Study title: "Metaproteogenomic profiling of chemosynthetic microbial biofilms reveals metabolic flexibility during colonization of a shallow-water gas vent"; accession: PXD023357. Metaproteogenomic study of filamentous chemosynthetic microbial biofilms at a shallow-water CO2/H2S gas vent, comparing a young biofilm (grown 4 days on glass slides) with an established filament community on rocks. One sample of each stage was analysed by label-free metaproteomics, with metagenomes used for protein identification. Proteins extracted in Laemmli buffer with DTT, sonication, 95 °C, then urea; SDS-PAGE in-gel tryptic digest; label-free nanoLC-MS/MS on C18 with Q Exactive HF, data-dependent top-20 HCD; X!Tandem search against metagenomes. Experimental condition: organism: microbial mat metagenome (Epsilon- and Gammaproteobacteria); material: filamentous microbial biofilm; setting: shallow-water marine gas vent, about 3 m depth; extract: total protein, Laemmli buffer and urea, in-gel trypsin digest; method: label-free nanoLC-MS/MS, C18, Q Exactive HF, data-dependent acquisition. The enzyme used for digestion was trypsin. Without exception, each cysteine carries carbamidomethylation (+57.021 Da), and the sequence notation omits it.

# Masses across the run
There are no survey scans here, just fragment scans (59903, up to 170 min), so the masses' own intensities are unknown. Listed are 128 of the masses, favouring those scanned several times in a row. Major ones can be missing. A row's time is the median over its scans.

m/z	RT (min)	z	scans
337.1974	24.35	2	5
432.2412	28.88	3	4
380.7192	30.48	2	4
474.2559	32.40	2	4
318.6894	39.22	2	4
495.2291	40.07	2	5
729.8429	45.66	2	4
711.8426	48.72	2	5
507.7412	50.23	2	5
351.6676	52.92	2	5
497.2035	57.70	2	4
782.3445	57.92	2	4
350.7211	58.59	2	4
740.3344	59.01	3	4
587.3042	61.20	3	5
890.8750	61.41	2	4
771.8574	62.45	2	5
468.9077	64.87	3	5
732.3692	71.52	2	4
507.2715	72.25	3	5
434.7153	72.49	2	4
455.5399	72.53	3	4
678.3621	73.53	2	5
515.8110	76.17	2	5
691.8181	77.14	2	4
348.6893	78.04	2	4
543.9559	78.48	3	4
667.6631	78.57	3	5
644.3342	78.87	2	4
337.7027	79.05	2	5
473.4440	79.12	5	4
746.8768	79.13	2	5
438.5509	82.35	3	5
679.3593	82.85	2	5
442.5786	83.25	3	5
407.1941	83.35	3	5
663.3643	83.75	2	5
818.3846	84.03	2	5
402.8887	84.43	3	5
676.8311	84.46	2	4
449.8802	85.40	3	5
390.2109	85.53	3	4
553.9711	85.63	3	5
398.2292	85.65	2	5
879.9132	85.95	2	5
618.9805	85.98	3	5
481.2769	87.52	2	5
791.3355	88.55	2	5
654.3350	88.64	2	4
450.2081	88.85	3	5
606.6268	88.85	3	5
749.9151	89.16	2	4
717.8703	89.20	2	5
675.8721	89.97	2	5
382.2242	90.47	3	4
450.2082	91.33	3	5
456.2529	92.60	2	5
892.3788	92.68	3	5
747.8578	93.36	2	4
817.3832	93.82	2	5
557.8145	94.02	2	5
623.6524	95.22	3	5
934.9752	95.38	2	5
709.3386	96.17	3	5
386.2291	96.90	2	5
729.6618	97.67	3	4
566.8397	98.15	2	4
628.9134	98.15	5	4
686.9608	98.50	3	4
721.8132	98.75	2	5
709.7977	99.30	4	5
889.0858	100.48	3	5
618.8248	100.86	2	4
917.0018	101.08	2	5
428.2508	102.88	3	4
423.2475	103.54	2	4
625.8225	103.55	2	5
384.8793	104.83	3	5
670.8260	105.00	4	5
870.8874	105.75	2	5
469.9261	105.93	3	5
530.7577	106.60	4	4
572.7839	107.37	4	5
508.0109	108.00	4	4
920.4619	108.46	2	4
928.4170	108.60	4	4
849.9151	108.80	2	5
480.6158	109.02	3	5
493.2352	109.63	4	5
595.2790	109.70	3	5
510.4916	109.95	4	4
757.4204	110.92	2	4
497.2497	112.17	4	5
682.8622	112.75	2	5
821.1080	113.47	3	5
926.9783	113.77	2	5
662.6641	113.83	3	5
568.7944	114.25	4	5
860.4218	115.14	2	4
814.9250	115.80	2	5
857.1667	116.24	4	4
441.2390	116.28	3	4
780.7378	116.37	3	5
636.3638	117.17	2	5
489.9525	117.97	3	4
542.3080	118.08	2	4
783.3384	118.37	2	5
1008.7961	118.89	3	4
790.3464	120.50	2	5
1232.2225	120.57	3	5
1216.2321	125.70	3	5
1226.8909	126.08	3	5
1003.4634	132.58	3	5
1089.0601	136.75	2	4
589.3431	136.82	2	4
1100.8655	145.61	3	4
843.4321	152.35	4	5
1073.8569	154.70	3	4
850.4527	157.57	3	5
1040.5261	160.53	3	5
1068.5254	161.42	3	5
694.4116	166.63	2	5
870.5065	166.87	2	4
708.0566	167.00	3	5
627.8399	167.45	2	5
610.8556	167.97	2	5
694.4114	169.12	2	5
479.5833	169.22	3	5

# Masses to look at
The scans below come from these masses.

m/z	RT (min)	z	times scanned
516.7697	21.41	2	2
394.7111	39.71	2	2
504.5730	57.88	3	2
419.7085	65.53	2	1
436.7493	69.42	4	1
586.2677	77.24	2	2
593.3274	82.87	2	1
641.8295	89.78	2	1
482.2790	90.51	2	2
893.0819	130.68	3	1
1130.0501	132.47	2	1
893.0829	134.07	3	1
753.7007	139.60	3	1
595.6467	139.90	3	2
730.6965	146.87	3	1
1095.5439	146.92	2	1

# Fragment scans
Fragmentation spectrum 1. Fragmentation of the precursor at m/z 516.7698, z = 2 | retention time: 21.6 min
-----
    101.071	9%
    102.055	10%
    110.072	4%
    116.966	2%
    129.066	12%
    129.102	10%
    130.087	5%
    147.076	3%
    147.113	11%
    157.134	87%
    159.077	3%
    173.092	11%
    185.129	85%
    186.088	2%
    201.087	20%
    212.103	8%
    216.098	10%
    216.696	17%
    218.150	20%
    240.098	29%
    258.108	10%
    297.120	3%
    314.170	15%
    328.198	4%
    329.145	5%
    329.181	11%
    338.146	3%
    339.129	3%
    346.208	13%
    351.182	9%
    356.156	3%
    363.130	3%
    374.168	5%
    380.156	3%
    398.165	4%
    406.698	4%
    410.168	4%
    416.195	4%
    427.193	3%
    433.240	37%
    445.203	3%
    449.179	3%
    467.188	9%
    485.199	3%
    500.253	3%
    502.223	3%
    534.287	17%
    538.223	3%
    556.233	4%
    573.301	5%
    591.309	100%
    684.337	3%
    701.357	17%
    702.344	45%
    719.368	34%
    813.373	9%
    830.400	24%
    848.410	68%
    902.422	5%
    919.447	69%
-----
Assignment: no peptide assigned

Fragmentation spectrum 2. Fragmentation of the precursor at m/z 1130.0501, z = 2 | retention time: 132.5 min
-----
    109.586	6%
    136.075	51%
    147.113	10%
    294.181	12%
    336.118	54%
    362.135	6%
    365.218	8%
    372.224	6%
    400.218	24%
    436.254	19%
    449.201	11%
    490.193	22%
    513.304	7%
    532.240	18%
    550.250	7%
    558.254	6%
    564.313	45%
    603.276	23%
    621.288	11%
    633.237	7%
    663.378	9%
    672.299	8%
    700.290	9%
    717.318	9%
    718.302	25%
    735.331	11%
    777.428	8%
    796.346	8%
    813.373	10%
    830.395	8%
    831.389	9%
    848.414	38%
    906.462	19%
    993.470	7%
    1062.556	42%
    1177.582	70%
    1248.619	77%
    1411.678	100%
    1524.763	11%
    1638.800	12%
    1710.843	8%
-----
Assignment: DGYLTANIYAN[Deamidated]GVENVQAAFK
Confidence: 99%
Labelled peaks: 147.113: y1, 294.181: y2, 365.218: y3, 436.254: y4, 564.313: y5, 663.378: y6, 777.428: y7, 906.462: y8, 1062.556: y10, 1177.582: y11, 1248.619: y12, 1411.678: y13, 1524.763: y14, 1638.800: y15, 336.118: b3, 449.201: b4, 550.250: b5, 621.288: b6, 735.331: b7, 848.414: b8, 532.240: b5-H2O, 603.276: b6-H2O, 717.318: b7-H2O, 718.302: b7-NH3, 830.395: b8-H2O, 831.389: b8-NH3, 993.470: b9-H2O, 400.218: internal-LTAN, 136.075: imm(Y)

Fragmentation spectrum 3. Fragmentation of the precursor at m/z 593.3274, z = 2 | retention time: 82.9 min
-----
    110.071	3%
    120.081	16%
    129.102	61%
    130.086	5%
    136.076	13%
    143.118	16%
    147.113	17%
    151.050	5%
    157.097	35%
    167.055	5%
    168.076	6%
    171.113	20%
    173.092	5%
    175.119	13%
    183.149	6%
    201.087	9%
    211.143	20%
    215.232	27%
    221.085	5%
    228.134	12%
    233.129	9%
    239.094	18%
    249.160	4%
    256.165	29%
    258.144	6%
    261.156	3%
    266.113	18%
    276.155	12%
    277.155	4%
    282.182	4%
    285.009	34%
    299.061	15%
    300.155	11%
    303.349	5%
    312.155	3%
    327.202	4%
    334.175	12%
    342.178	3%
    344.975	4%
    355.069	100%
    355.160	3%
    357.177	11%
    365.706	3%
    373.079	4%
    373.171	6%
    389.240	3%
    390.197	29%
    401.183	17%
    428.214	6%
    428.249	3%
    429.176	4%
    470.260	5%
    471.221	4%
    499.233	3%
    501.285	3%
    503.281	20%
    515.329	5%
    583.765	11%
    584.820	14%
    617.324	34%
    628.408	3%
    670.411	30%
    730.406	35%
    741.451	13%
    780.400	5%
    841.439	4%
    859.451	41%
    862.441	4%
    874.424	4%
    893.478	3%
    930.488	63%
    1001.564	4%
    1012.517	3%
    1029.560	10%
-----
Assignment: GVVAEINLNEK
Confidence: 99%
Labelled peaks: 147.113: y1, 276.155: y2, 390.197: y3, 503.281: y4, 617.324: y5, 730.406: y6, 365.706: y6++, 859.451: y7, 930.488: y8, 1029.560: y9, 157.097: b2, 256.165: b3, 327.202: b4, 130.086: y1-NH3, 258.144: y2-H2O, 373.171: y3-NH3, 841.439: y7-H2O, 893.478: b9-NH3, 129.102: a2, 143.118: internal-VA-CO, 171.113: internal-VA, 173.092: internal-AE-CO, 201.087: internal-AE, 228.134: internal-IN, 300.155: internal-VAE, 342.178: internal-NLN, 357.177: internal-EIN, 428.214: internal-AEIN, 470.260: internal-EINL, 471.221: internal-NLNE

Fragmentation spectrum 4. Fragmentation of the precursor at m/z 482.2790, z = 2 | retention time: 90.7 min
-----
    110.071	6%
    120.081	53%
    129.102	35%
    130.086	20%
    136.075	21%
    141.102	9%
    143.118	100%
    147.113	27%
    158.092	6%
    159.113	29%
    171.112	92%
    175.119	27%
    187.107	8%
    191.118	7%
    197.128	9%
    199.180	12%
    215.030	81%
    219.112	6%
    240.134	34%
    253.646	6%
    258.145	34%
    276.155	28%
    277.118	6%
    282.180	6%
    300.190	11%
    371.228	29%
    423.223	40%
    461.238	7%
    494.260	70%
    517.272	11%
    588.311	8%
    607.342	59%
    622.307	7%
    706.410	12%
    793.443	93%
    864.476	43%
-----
Assignment: VASVLAFEK
Confidence: 99%
Labelled peaks: 147.113: y1, 276.155: y2, 423.223: y3, 494.260: y4, 607.342: y5, 706.410: y6, 793.443: y7, 864.476: y8, 171.112: b2, 258.145: b3, 129.102: y1-H2O, 130.086: y1-NH3, 240.134: b3-H2O, 143.118: a2, 159.113: internal-SV-CO, 187.107: internal-SV, 191.118: internal-AF-CO, 219.112: internal-AF, 277.118: internal-FE, 282.180: internal-SVL-H2O, 300.190: internal-SVL, 371.228: internal-ASVL, 461.238: internal-LAFE, 120.081: imm(F)

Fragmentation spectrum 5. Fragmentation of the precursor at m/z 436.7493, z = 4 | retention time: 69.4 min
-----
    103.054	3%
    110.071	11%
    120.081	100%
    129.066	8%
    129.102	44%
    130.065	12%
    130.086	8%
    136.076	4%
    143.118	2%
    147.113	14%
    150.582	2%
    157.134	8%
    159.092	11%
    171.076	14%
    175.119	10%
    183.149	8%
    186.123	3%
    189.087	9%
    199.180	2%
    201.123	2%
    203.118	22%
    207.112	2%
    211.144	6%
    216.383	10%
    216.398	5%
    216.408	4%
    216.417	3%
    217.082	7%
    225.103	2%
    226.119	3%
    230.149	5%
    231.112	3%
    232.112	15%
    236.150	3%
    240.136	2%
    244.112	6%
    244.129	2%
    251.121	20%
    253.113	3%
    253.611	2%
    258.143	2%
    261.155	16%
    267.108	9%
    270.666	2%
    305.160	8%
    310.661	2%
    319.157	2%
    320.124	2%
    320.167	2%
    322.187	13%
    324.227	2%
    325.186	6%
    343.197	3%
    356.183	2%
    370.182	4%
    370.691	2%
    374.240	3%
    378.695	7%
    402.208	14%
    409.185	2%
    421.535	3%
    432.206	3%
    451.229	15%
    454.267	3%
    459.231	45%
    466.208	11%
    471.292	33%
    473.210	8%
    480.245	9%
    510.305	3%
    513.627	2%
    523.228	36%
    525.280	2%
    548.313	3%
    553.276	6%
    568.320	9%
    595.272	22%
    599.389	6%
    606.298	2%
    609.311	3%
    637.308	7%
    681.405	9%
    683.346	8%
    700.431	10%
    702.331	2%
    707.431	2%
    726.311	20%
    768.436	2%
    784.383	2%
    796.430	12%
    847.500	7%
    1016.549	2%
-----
Assignment: TDNSRPLLFTKPINK
Confidence: 98%
Labelled peaks: 147.113: y1, 261.155: y2, 374.240: y3, 471.292: y4, 236.150: y4++, 599.389: y5, 700.431: y6, 847.500: y7, 707.431: y12++, 548.313: y14+++, 217.082: b2, 129.102: y1-H2O, 130.086: y1-NH3, 244.129: y2-NH3, 454.267: y4-NH3, 189.087: a2, 324.227: internal-PLL, 325.186: internal-PIN, 473.210: internal-DNSR, 120.081: imm(F)

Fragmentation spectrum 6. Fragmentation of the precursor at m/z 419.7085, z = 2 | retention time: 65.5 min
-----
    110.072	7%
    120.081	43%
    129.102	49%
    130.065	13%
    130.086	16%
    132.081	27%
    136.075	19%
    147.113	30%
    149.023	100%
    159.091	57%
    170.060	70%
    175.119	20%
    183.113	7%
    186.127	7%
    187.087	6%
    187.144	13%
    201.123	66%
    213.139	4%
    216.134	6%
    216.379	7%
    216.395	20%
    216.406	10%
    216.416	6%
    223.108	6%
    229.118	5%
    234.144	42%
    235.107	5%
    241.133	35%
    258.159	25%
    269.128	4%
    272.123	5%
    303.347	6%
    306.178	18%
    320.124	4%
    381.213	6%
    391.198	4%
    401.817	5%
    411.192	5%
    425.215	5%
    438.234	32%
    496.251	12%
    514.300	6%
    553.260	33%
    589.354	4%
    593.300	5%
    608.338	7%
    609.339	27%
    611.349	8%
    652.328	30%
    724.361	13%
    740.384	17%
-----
Assignment: WVDGFSK
Confidence: 98%
Labelled peaks: 147.113: y1, 234.144: y2, 381.213: y3, 438.234: y4, 553.260: y5, 652.328: y6, 129.102: y1-H2O, 130.086: y1-NH3, 216.134: y2-H2O, 258.159: a2, 411.192: parent-NH3++, 272.123: internal-VDG, 320.124: internal-DGF, 120.081: imm(F), 159.091: imm(W)

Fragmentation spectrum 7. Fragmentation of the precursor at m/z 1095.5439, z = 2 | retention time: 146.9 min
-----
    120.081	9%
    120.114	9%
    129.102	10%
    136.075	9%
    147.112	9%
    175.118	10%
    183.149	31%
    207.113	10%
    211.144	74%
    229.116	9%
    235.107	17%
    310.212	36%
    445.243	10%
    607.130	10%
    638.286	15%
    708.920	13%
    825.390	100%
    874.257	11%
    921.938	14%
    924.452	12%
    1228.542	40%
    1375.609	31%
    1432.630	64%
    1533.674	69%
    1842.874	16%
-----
Assignment: SFIPLVTGFGCSVPAYMSTR
Confidence: 99%
Labelled peaks: 175.118: y1, 825.390: y7, 924.452: y8, 1228.542: y11, 1375.609: y12, 1432.630: y13, 1533.674: y14, 1842.874: y17, 921.938: y17++, 235.107: b2, 445.243: b4, 207.113: a2, 183.149: internal-IP-CO, 211.144: internal-IP, 310.212: internal-PLV, 120.081: imm(F), 136.075: imm(Y)

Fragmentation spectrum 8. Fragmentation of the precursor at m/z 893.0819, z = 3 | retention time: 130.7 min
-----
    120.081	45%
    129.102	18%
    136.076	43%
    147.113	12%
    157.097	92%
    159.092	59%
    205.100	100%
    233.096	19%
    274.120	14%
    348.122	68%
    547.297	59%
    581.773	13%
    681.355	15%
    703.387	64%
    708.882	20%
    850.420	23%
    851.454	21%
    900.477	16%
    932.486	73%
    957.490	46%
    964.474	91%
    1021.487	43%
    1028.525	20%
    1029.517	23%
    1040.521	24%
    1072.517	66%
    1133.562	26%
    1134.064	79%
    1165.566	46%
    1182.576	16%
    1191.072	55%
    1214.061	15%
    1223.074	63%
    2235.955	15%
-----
Assignment: TMDWSEPRPEWGLAGNM[Oxidation]GVFAGPR
Confidence: 90%
Labelled peaks: 547.297: y5, 703.387: y7, 850.420: y8, 964.474: y9, 1021.487: y10, 1072.517: y20++, 1165.566: y21++, 1223.074: y22++, 233.096: b2, 348.122: b3, 957.490: y10-CH4SO, 1028.525: y11-CH4SO, 1040.521: y20-CH4SO++, 1133.562: y21-CH4SO++, 1191.072: y22-CH4SO++, 1214.061: y22-H2O++, 205.100: a2, 129.102: internal-GV-CO, 157.097: internal-GV, 274.120: internal-WS, 120.081: imm(F), 159.092: imm(W)

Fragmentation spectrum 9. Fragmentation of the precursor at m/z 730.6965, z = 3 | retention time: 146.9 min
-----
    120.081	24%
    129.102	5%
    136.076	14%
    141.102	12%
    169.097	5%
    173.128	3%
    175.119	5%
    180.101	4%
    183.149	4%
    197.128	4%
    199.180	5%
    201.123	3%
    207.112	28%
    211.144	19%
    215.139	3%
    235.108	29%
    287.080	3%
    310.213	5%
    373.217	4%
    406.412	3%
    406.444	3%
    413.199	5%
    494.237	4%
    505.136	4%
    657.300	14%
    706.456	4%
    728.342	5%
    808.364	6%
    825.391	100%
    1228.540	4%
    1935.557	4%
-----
Same neutral mass as scan 7, in a different charge state and at about the same time. The peaks in common include that scan's b2, y1, y7 and y11.
Assignment: SFIPLVTGFGCSVPAYMSTR
Confidence: 90%
Labelled peaks: 175.119: y1, 494.237: y4, 657.300: y5, 728.342: y6, 825.391: y7, 413.199: y7++, 1228.540: y11, 235.108: b2, 808.364: y7-NH3, 207.112: a2, 141.102: internal-PA-CO, 169.097: internal-PA, 173.128: internal-VT-CO, 183.149: internal-IP-CO, 197.128: internal-VP, 201.123: internal-VT, 211.144: internal-IP, 310.213: internal-PLV, 120.081: imm(F), 136.076: imm(Y)

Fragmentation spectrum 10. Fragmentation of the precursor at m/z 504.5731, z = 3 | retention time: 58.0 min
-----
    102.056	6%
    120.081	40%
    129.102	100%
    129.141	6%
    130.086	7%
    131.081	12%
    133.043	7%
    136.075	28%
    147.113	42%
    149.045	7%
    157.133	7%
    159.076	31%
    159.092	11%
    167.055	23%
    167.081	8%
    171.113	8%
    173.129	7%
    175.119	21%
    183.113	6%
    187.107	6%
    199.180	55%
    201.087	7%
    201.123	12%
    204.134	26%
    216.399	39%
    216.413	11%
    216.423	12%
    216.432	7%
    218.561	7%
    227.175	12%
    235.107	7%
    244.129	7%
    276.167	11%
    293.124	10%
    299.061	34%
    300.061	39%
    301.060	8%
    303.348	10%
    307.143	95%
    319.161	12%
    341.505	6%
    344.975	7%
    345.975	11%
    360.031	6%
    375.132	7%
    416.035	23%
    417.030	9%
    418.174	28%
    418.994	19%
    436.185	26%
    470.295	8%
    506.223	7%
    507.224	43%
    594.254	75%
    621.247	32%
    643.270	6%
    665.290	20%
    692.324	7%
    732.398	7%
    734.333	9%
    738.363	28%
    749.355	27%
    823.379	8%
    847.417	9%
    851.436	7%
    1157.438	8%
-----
Assignment: LLKDFDDASAECK
Confidence: 99%
Labelled peaks: 147.113: y1, 307.143: y2, 436.185: y3, 507.224: y4, 594.254: y5, 665.290: y6, 1157.438: y10, 643.270: y11++, 227.175: b2, 470.295: b4, 732.398: b6, 847.417: b7, 129.102: y1-H2O, 130.086: y1-NH3, 418.174: y3-H2O, 199.180: a2, 506.223: internal-KDFD, 102.056: imm(E), 120.081: imm(F), 133.043: imm(C(cam))

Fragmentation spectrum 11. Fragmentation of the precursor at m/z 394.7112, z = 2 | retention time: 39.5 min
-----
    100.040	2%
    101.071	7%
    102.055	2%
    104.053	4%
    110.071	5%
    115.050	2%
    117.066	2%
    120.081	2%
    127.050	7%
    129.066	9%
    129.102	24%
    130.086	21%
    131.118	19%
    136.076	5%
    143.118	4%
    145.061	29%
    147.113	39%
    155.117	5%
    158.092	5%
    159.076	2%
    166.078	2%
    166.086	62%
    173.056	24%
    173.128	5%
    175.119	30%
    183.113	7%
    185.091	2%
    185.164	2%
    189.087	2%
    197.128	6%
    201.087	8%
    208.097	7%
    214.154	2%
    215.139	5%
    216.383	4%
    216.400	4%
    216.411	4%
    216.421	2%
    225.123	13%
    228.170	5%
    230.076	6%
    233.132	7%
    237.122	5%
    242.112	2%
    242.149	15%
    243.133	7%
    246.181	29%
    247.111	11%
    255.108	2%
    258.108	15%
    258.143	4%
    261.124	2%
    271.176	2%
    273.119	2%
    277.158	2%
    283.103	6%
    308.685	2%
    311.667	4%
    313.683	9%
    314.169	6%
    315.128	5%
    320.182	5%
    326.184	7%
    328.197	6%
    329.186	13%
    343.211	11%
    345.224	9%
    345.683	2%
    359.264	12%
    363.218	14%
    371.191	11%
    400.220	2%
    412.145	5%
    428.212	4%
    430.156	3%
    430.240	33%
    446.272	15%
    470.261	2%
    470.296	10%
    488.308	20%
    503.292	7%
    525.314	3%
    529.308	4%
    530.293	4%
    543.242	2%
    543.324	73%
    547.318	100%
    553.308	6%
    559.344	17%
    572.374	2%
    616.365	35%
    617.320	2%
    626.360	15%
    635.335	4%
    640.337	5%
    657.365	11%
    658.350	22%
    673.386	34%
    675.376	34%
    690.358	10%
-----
Assignment: N[Deamidated]GGAEIVK
Confidence: 99%
Labelled peaks: 147.113: y1, 246.181: y2, 359.264: y3, 488.308: y4, 559.344: y5, 616.365: y6, 308.685: y6++, 673.386: y7, 173.056: b2, 230.076: b3, 430.156: b5, 543.242: b6, 129.102: y1-H2O, 130.086: y1-NH3, 228.170: y2-H2O, 470.296: y4-H2O, 283.103: b4-H2O, 412.145: b5-H2O, 145.061: a2, 258.108: internal-GAE, 314.169: internal-AEI, 315.128: internal-GGAE, 371.191: internal-GAEI, 102.055: imm(E)

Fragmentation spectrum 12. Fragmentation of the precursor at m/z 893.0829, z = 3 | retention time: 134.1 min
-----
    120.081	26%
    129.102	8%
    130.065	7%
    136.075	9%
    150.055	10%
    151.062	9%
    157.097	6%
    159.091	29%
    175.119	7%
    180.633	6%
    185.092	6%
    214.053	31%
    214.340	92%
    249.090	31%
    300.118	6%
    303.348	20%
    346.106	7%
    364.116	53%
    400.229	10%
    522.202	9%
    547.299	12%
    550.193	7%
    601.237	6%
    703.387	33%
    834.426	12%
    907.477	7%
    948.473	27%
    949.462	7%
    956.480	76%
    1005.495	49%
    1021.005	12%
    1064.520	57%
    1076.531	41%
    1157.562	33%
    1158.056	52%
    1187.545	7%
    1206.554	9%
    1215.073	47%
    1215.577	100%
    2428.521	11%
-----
Assignment: TM[Oxidation]DWSEPRPEWGLAGNMGVFAGPR
Confidence: 99%
Labelled peaks: 175.119: y1, 400.229: y4, 547.299: y5, 703.387: y7, 834.426: y8, 948.473: y9, 1005.495: y10, 1076.531: y11, 956.480: y18++, 1021.005: y19++, 1064.520: y20++, 1157.562: y21++, 1215.073: y22++, 249.090: b2, 364.116: b3, 550.193: b4, 1206.554: y22-NH3++, 185.092: b2-CH4SO, 300.118: b3-CH4SO, 346.106: b3-H2O, 522.202: a4, 129.102: internal-GV-CO, 157.097: internal-GV, 120.081: imm(F), 159.091: imm(W), 1158.056: y21++ 13C, 1215.577: y22++ 13C

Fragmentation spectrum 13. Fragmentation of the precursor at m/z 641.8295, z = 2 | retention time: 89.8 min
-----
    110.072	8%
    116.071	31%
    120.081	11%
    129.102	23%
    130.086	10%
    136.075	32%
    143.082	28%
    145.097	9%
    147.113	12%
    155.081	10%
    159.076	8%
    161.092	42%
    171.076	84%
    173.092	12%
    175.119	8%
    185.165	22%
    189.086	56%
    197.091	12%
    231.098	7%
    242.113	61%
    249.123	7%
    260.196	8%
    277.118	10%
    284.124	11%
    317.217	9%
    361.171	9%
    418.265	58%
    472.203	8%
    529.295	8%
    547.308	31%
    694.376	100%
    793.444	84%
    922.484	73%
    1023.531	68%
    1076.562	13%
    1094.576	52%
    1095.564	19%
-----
Assignment: STATEVFETGIK
Confidence: 99%
Labelled peaks: 147.113: y1, 260.196: y2, 317.217: y3, 418.265: y4, 547.308: y5, 694.376: y6, 793.444: y7, 922.484: y8, 1023.531: y9, 1094.576: y10, 189.086: b2, 361.171: b4, 129.102: y1-H2O, 130.086: y1-NH3, 529.295: y5-H2O, 1076.562: y10-H2O, 171.076: b2-H2O, 242.113: b3-H2O, 472.203: b5-H2O, 161.092: a2, 145.097: internal-TA-CO, 155.081: internal-TA-H2O, 159.076: internal-TG, 173.092: internal-TA, 231.098: internal-TE, 249.123: internal-FE-CO, 277.118: internal-FE, 120.081: imm(F)

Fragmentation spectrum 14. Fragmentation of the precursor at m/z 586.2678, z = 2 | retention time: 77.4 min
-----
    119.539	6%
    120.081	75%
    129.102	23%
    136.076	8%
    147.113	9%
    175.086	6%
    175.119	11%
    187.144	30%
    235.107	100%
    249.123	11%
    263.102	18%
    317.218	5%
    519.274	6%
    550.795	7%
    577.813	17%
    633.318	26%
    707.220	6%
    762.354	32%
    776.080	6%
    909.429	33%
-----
Assignment: DFFENSDVAK
Confidence: 95%
Labelled peaks: 147.113: y1, 317.218: y3, 519.274: y5, 633.318: y6, 762.354: y7, 909.429: y8, 263.102: b2, 129.102: y1-H2O, 235.107: a2, 120.081: imm(F)

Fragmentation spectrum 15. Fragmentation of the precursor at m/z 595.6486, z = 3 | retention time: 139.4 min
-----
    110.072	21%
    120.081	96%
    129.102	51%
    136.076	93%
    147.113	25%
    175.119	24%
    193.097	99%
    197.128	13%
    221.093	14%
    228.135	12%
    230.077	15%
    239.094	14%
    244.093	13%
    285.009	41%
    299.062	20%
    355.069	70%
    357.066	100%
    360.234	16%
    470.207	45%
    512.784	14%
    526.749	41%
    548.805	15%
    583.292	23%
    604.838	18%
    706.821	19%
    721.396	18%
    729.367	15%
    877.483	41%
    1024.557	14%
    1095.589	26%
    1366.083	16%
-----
Assignment: GYENILAFGVVFDGKR
Confidence: 99%
Labelled peaks: 175.119: y1, 360.234: y3, 721.396: y6, 877.483: y8, 1024.557: y9, 512.784: y9++, 1095.589: y10, 604.838: y11++, 221.093: b2, 193.097: a2, 228.135: internal-NI, 244.093: internal-EN, 120.081: imm(F), 136.076: imm(Y)

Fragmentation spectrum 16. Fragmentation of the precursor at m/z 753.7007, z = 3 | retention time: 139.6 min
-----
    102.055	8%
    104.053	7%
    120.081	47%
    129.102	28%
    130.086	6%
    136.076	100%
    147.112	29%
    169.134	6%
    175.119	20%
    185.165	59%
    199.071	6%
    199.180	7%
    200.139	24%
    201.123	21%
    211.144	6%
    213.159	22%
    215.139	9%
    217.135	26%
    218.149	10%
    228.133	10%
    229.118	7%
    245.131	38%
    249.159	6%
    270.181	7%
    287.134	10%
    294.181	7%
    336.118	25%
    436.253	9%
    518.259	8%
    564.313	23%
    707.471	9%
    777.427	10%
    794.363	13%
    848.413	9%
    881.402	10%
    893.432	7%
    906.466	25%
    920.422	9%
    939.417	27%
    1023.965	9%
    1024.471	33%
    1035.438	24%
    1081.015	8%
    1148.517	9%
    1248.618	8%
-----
Same neutral mass as scan 2, at another charge, but 7 min later. Recurring here: that scan's b8, y1, y2, y4, y5, y7, y8 and y12.
Assignment: DGYLTANIYAN[Deamidated]GVENVQAAFK
Confidence: 90%
Labelled peaks: 147.112: y1, 294.181: y2, 436.253: y4, 564.313: y5, 777.427: y7, 906.466: y8, 1248.618: y12, 336.118: b3, 848.413: b8, 129.102: y1-H2O, 130.086: y1-NH3, 287.134: internal-TAN, 102.055: imm(E), 120.081: imm(F), 136.076: imm(Y)

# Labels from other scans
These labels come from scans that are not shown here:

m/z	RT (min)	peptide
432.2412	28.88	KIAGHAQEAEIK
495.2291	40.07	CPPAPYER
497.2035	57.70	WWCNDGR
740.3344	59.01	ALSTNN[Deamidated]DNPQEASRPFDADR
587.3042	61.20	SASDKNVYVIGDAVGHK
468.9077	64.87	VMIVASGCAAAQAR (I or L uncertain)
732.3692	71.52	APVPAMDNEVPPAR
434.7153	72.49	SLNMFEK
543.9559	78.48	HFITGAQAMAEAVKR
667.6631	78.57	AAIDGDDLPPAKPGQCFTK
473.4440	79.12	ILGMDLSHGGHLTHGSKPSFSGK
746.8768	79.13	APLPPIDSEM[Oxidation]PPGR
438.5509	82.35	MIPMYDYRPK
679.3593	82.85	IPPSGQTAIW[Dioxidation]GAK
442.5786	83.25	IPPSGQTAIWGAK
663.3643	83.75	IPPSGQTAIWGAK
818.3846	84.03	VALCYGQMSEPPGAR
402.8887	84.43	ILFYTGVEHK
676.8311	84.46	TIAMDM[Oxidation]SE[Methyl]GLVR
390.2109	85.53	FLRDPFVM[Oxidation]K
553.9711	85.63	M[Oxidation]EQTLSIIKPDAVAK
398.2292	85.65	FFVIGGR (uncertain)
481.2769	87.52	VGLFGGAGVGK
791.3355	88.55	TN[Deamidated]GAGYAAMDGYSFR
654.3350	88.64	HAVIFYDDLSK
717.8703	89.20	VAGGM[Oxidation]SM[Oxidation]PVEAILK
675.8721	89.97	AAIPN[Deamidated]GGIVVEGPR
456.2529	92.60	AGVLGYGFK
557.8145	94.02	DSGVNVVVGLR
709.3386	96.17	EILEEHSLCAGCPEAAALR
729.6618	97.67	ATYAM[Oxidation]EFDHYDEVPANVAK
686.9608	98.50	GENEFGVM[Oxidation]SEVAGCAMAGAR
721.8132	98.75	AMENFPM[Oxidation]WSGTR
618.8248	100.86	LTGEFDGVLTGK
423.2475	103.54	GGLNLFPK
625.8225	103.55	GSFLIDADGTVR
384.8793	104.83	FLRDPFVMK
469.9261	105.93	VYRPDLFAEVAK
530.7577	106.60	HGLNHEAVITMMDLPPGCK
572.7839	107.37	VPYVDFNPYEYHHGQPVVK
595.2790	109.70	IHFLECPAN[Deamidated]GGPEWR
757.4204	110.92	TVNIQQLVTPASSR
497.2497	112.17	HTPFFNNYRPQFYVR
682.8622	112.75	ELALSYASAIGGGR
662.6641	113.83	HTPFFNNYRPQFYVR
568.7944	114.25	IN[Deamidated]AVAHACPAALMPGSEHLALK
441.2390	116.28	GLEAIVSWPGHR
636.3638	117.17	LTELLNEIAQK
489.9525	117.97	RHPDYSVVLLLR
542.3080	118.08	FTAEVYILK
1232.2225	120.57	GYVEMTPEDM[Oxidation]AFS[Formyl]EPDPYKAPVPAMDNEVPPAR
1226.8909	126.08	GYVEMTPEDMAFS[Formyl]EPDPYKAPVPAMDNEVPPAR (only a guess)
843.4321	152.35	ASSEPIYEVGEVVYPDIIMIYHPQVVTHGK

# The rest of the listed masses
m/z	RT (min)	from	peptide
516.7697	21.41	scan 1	unknown
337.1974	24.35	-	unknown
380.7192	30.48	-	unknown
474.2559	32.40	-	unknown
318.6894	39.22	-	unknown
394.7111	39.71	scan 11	N[Deamidated]GGAEIVK
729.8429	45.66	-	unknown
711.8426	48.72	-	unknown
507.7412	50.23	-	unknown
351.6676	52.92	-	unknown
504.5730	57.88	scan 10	LLKDFDDASAECK
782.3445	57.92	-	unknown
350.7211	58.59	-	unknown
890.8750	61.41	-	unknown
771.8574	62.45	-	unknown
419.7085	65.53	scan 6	WVDGFSK
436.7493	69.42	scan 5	TDNSRPLLFTKPINK
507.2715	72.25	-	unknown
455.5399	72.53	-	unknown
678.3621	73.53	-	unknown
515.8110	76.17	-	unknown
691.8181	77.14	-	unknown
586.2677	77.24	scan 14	DFFENSDVAK
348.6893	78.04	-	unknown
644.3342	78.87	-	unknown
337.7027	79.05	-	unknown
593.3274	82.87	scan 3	GVVAEINLNEK
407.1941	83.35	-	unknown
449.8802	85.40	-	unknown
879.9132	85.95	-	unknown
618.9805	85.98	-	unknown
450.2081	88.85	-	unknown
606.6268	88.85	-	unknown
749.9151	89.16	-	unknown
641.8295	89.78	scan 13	STATEVFETGIK
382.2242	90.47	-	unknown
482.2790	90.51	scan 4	VASVLAFEK
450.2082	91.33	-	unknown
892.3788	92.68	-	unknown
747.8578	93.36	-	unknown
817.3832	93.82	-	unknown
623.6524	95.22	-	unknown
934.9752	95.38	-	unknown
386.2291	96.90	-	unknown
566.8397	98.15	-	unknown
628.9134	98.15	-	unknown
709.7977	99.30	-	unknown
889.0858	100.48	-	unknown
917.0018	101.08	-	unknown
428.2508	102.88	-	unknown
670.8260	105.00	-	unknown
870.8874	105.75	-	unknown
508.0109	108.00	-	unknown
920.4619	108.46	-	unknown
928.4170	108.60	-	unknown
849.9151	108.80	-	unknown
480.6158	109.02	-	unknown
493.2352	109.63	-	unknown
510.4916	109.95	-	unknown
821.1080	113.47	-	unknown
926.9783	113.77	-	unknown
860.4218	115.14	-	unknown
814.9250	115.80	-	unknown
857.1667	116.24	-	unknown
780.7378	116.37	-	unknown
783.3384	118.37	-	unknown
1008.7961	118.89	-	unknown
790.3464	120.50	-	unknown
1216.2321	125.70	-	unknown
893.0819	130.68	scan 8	TMDWSEPRPEWGLAGNM[Oxidation]GVFAGPR
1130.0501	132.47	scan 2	DGYLTANIYAN[Deamidated]GVENVQAAFK
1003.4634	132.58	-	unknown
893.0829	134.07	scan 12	TM[Oxidation]DWSEPRPEWGLAGNMGVFAGPR
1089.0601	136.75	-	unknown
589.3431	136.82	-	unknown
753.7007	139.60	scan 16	DGYLTANIYAN[Deamidated]GVENVQAAFK
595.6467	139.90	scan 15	GYENILAFGVVFDGKR
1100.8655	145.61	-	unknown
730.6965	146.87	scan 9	SFIPLVTGFGCSVPAYMSTR
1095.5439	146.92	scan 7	SFIPLVTGFGCSVPAYMSTR
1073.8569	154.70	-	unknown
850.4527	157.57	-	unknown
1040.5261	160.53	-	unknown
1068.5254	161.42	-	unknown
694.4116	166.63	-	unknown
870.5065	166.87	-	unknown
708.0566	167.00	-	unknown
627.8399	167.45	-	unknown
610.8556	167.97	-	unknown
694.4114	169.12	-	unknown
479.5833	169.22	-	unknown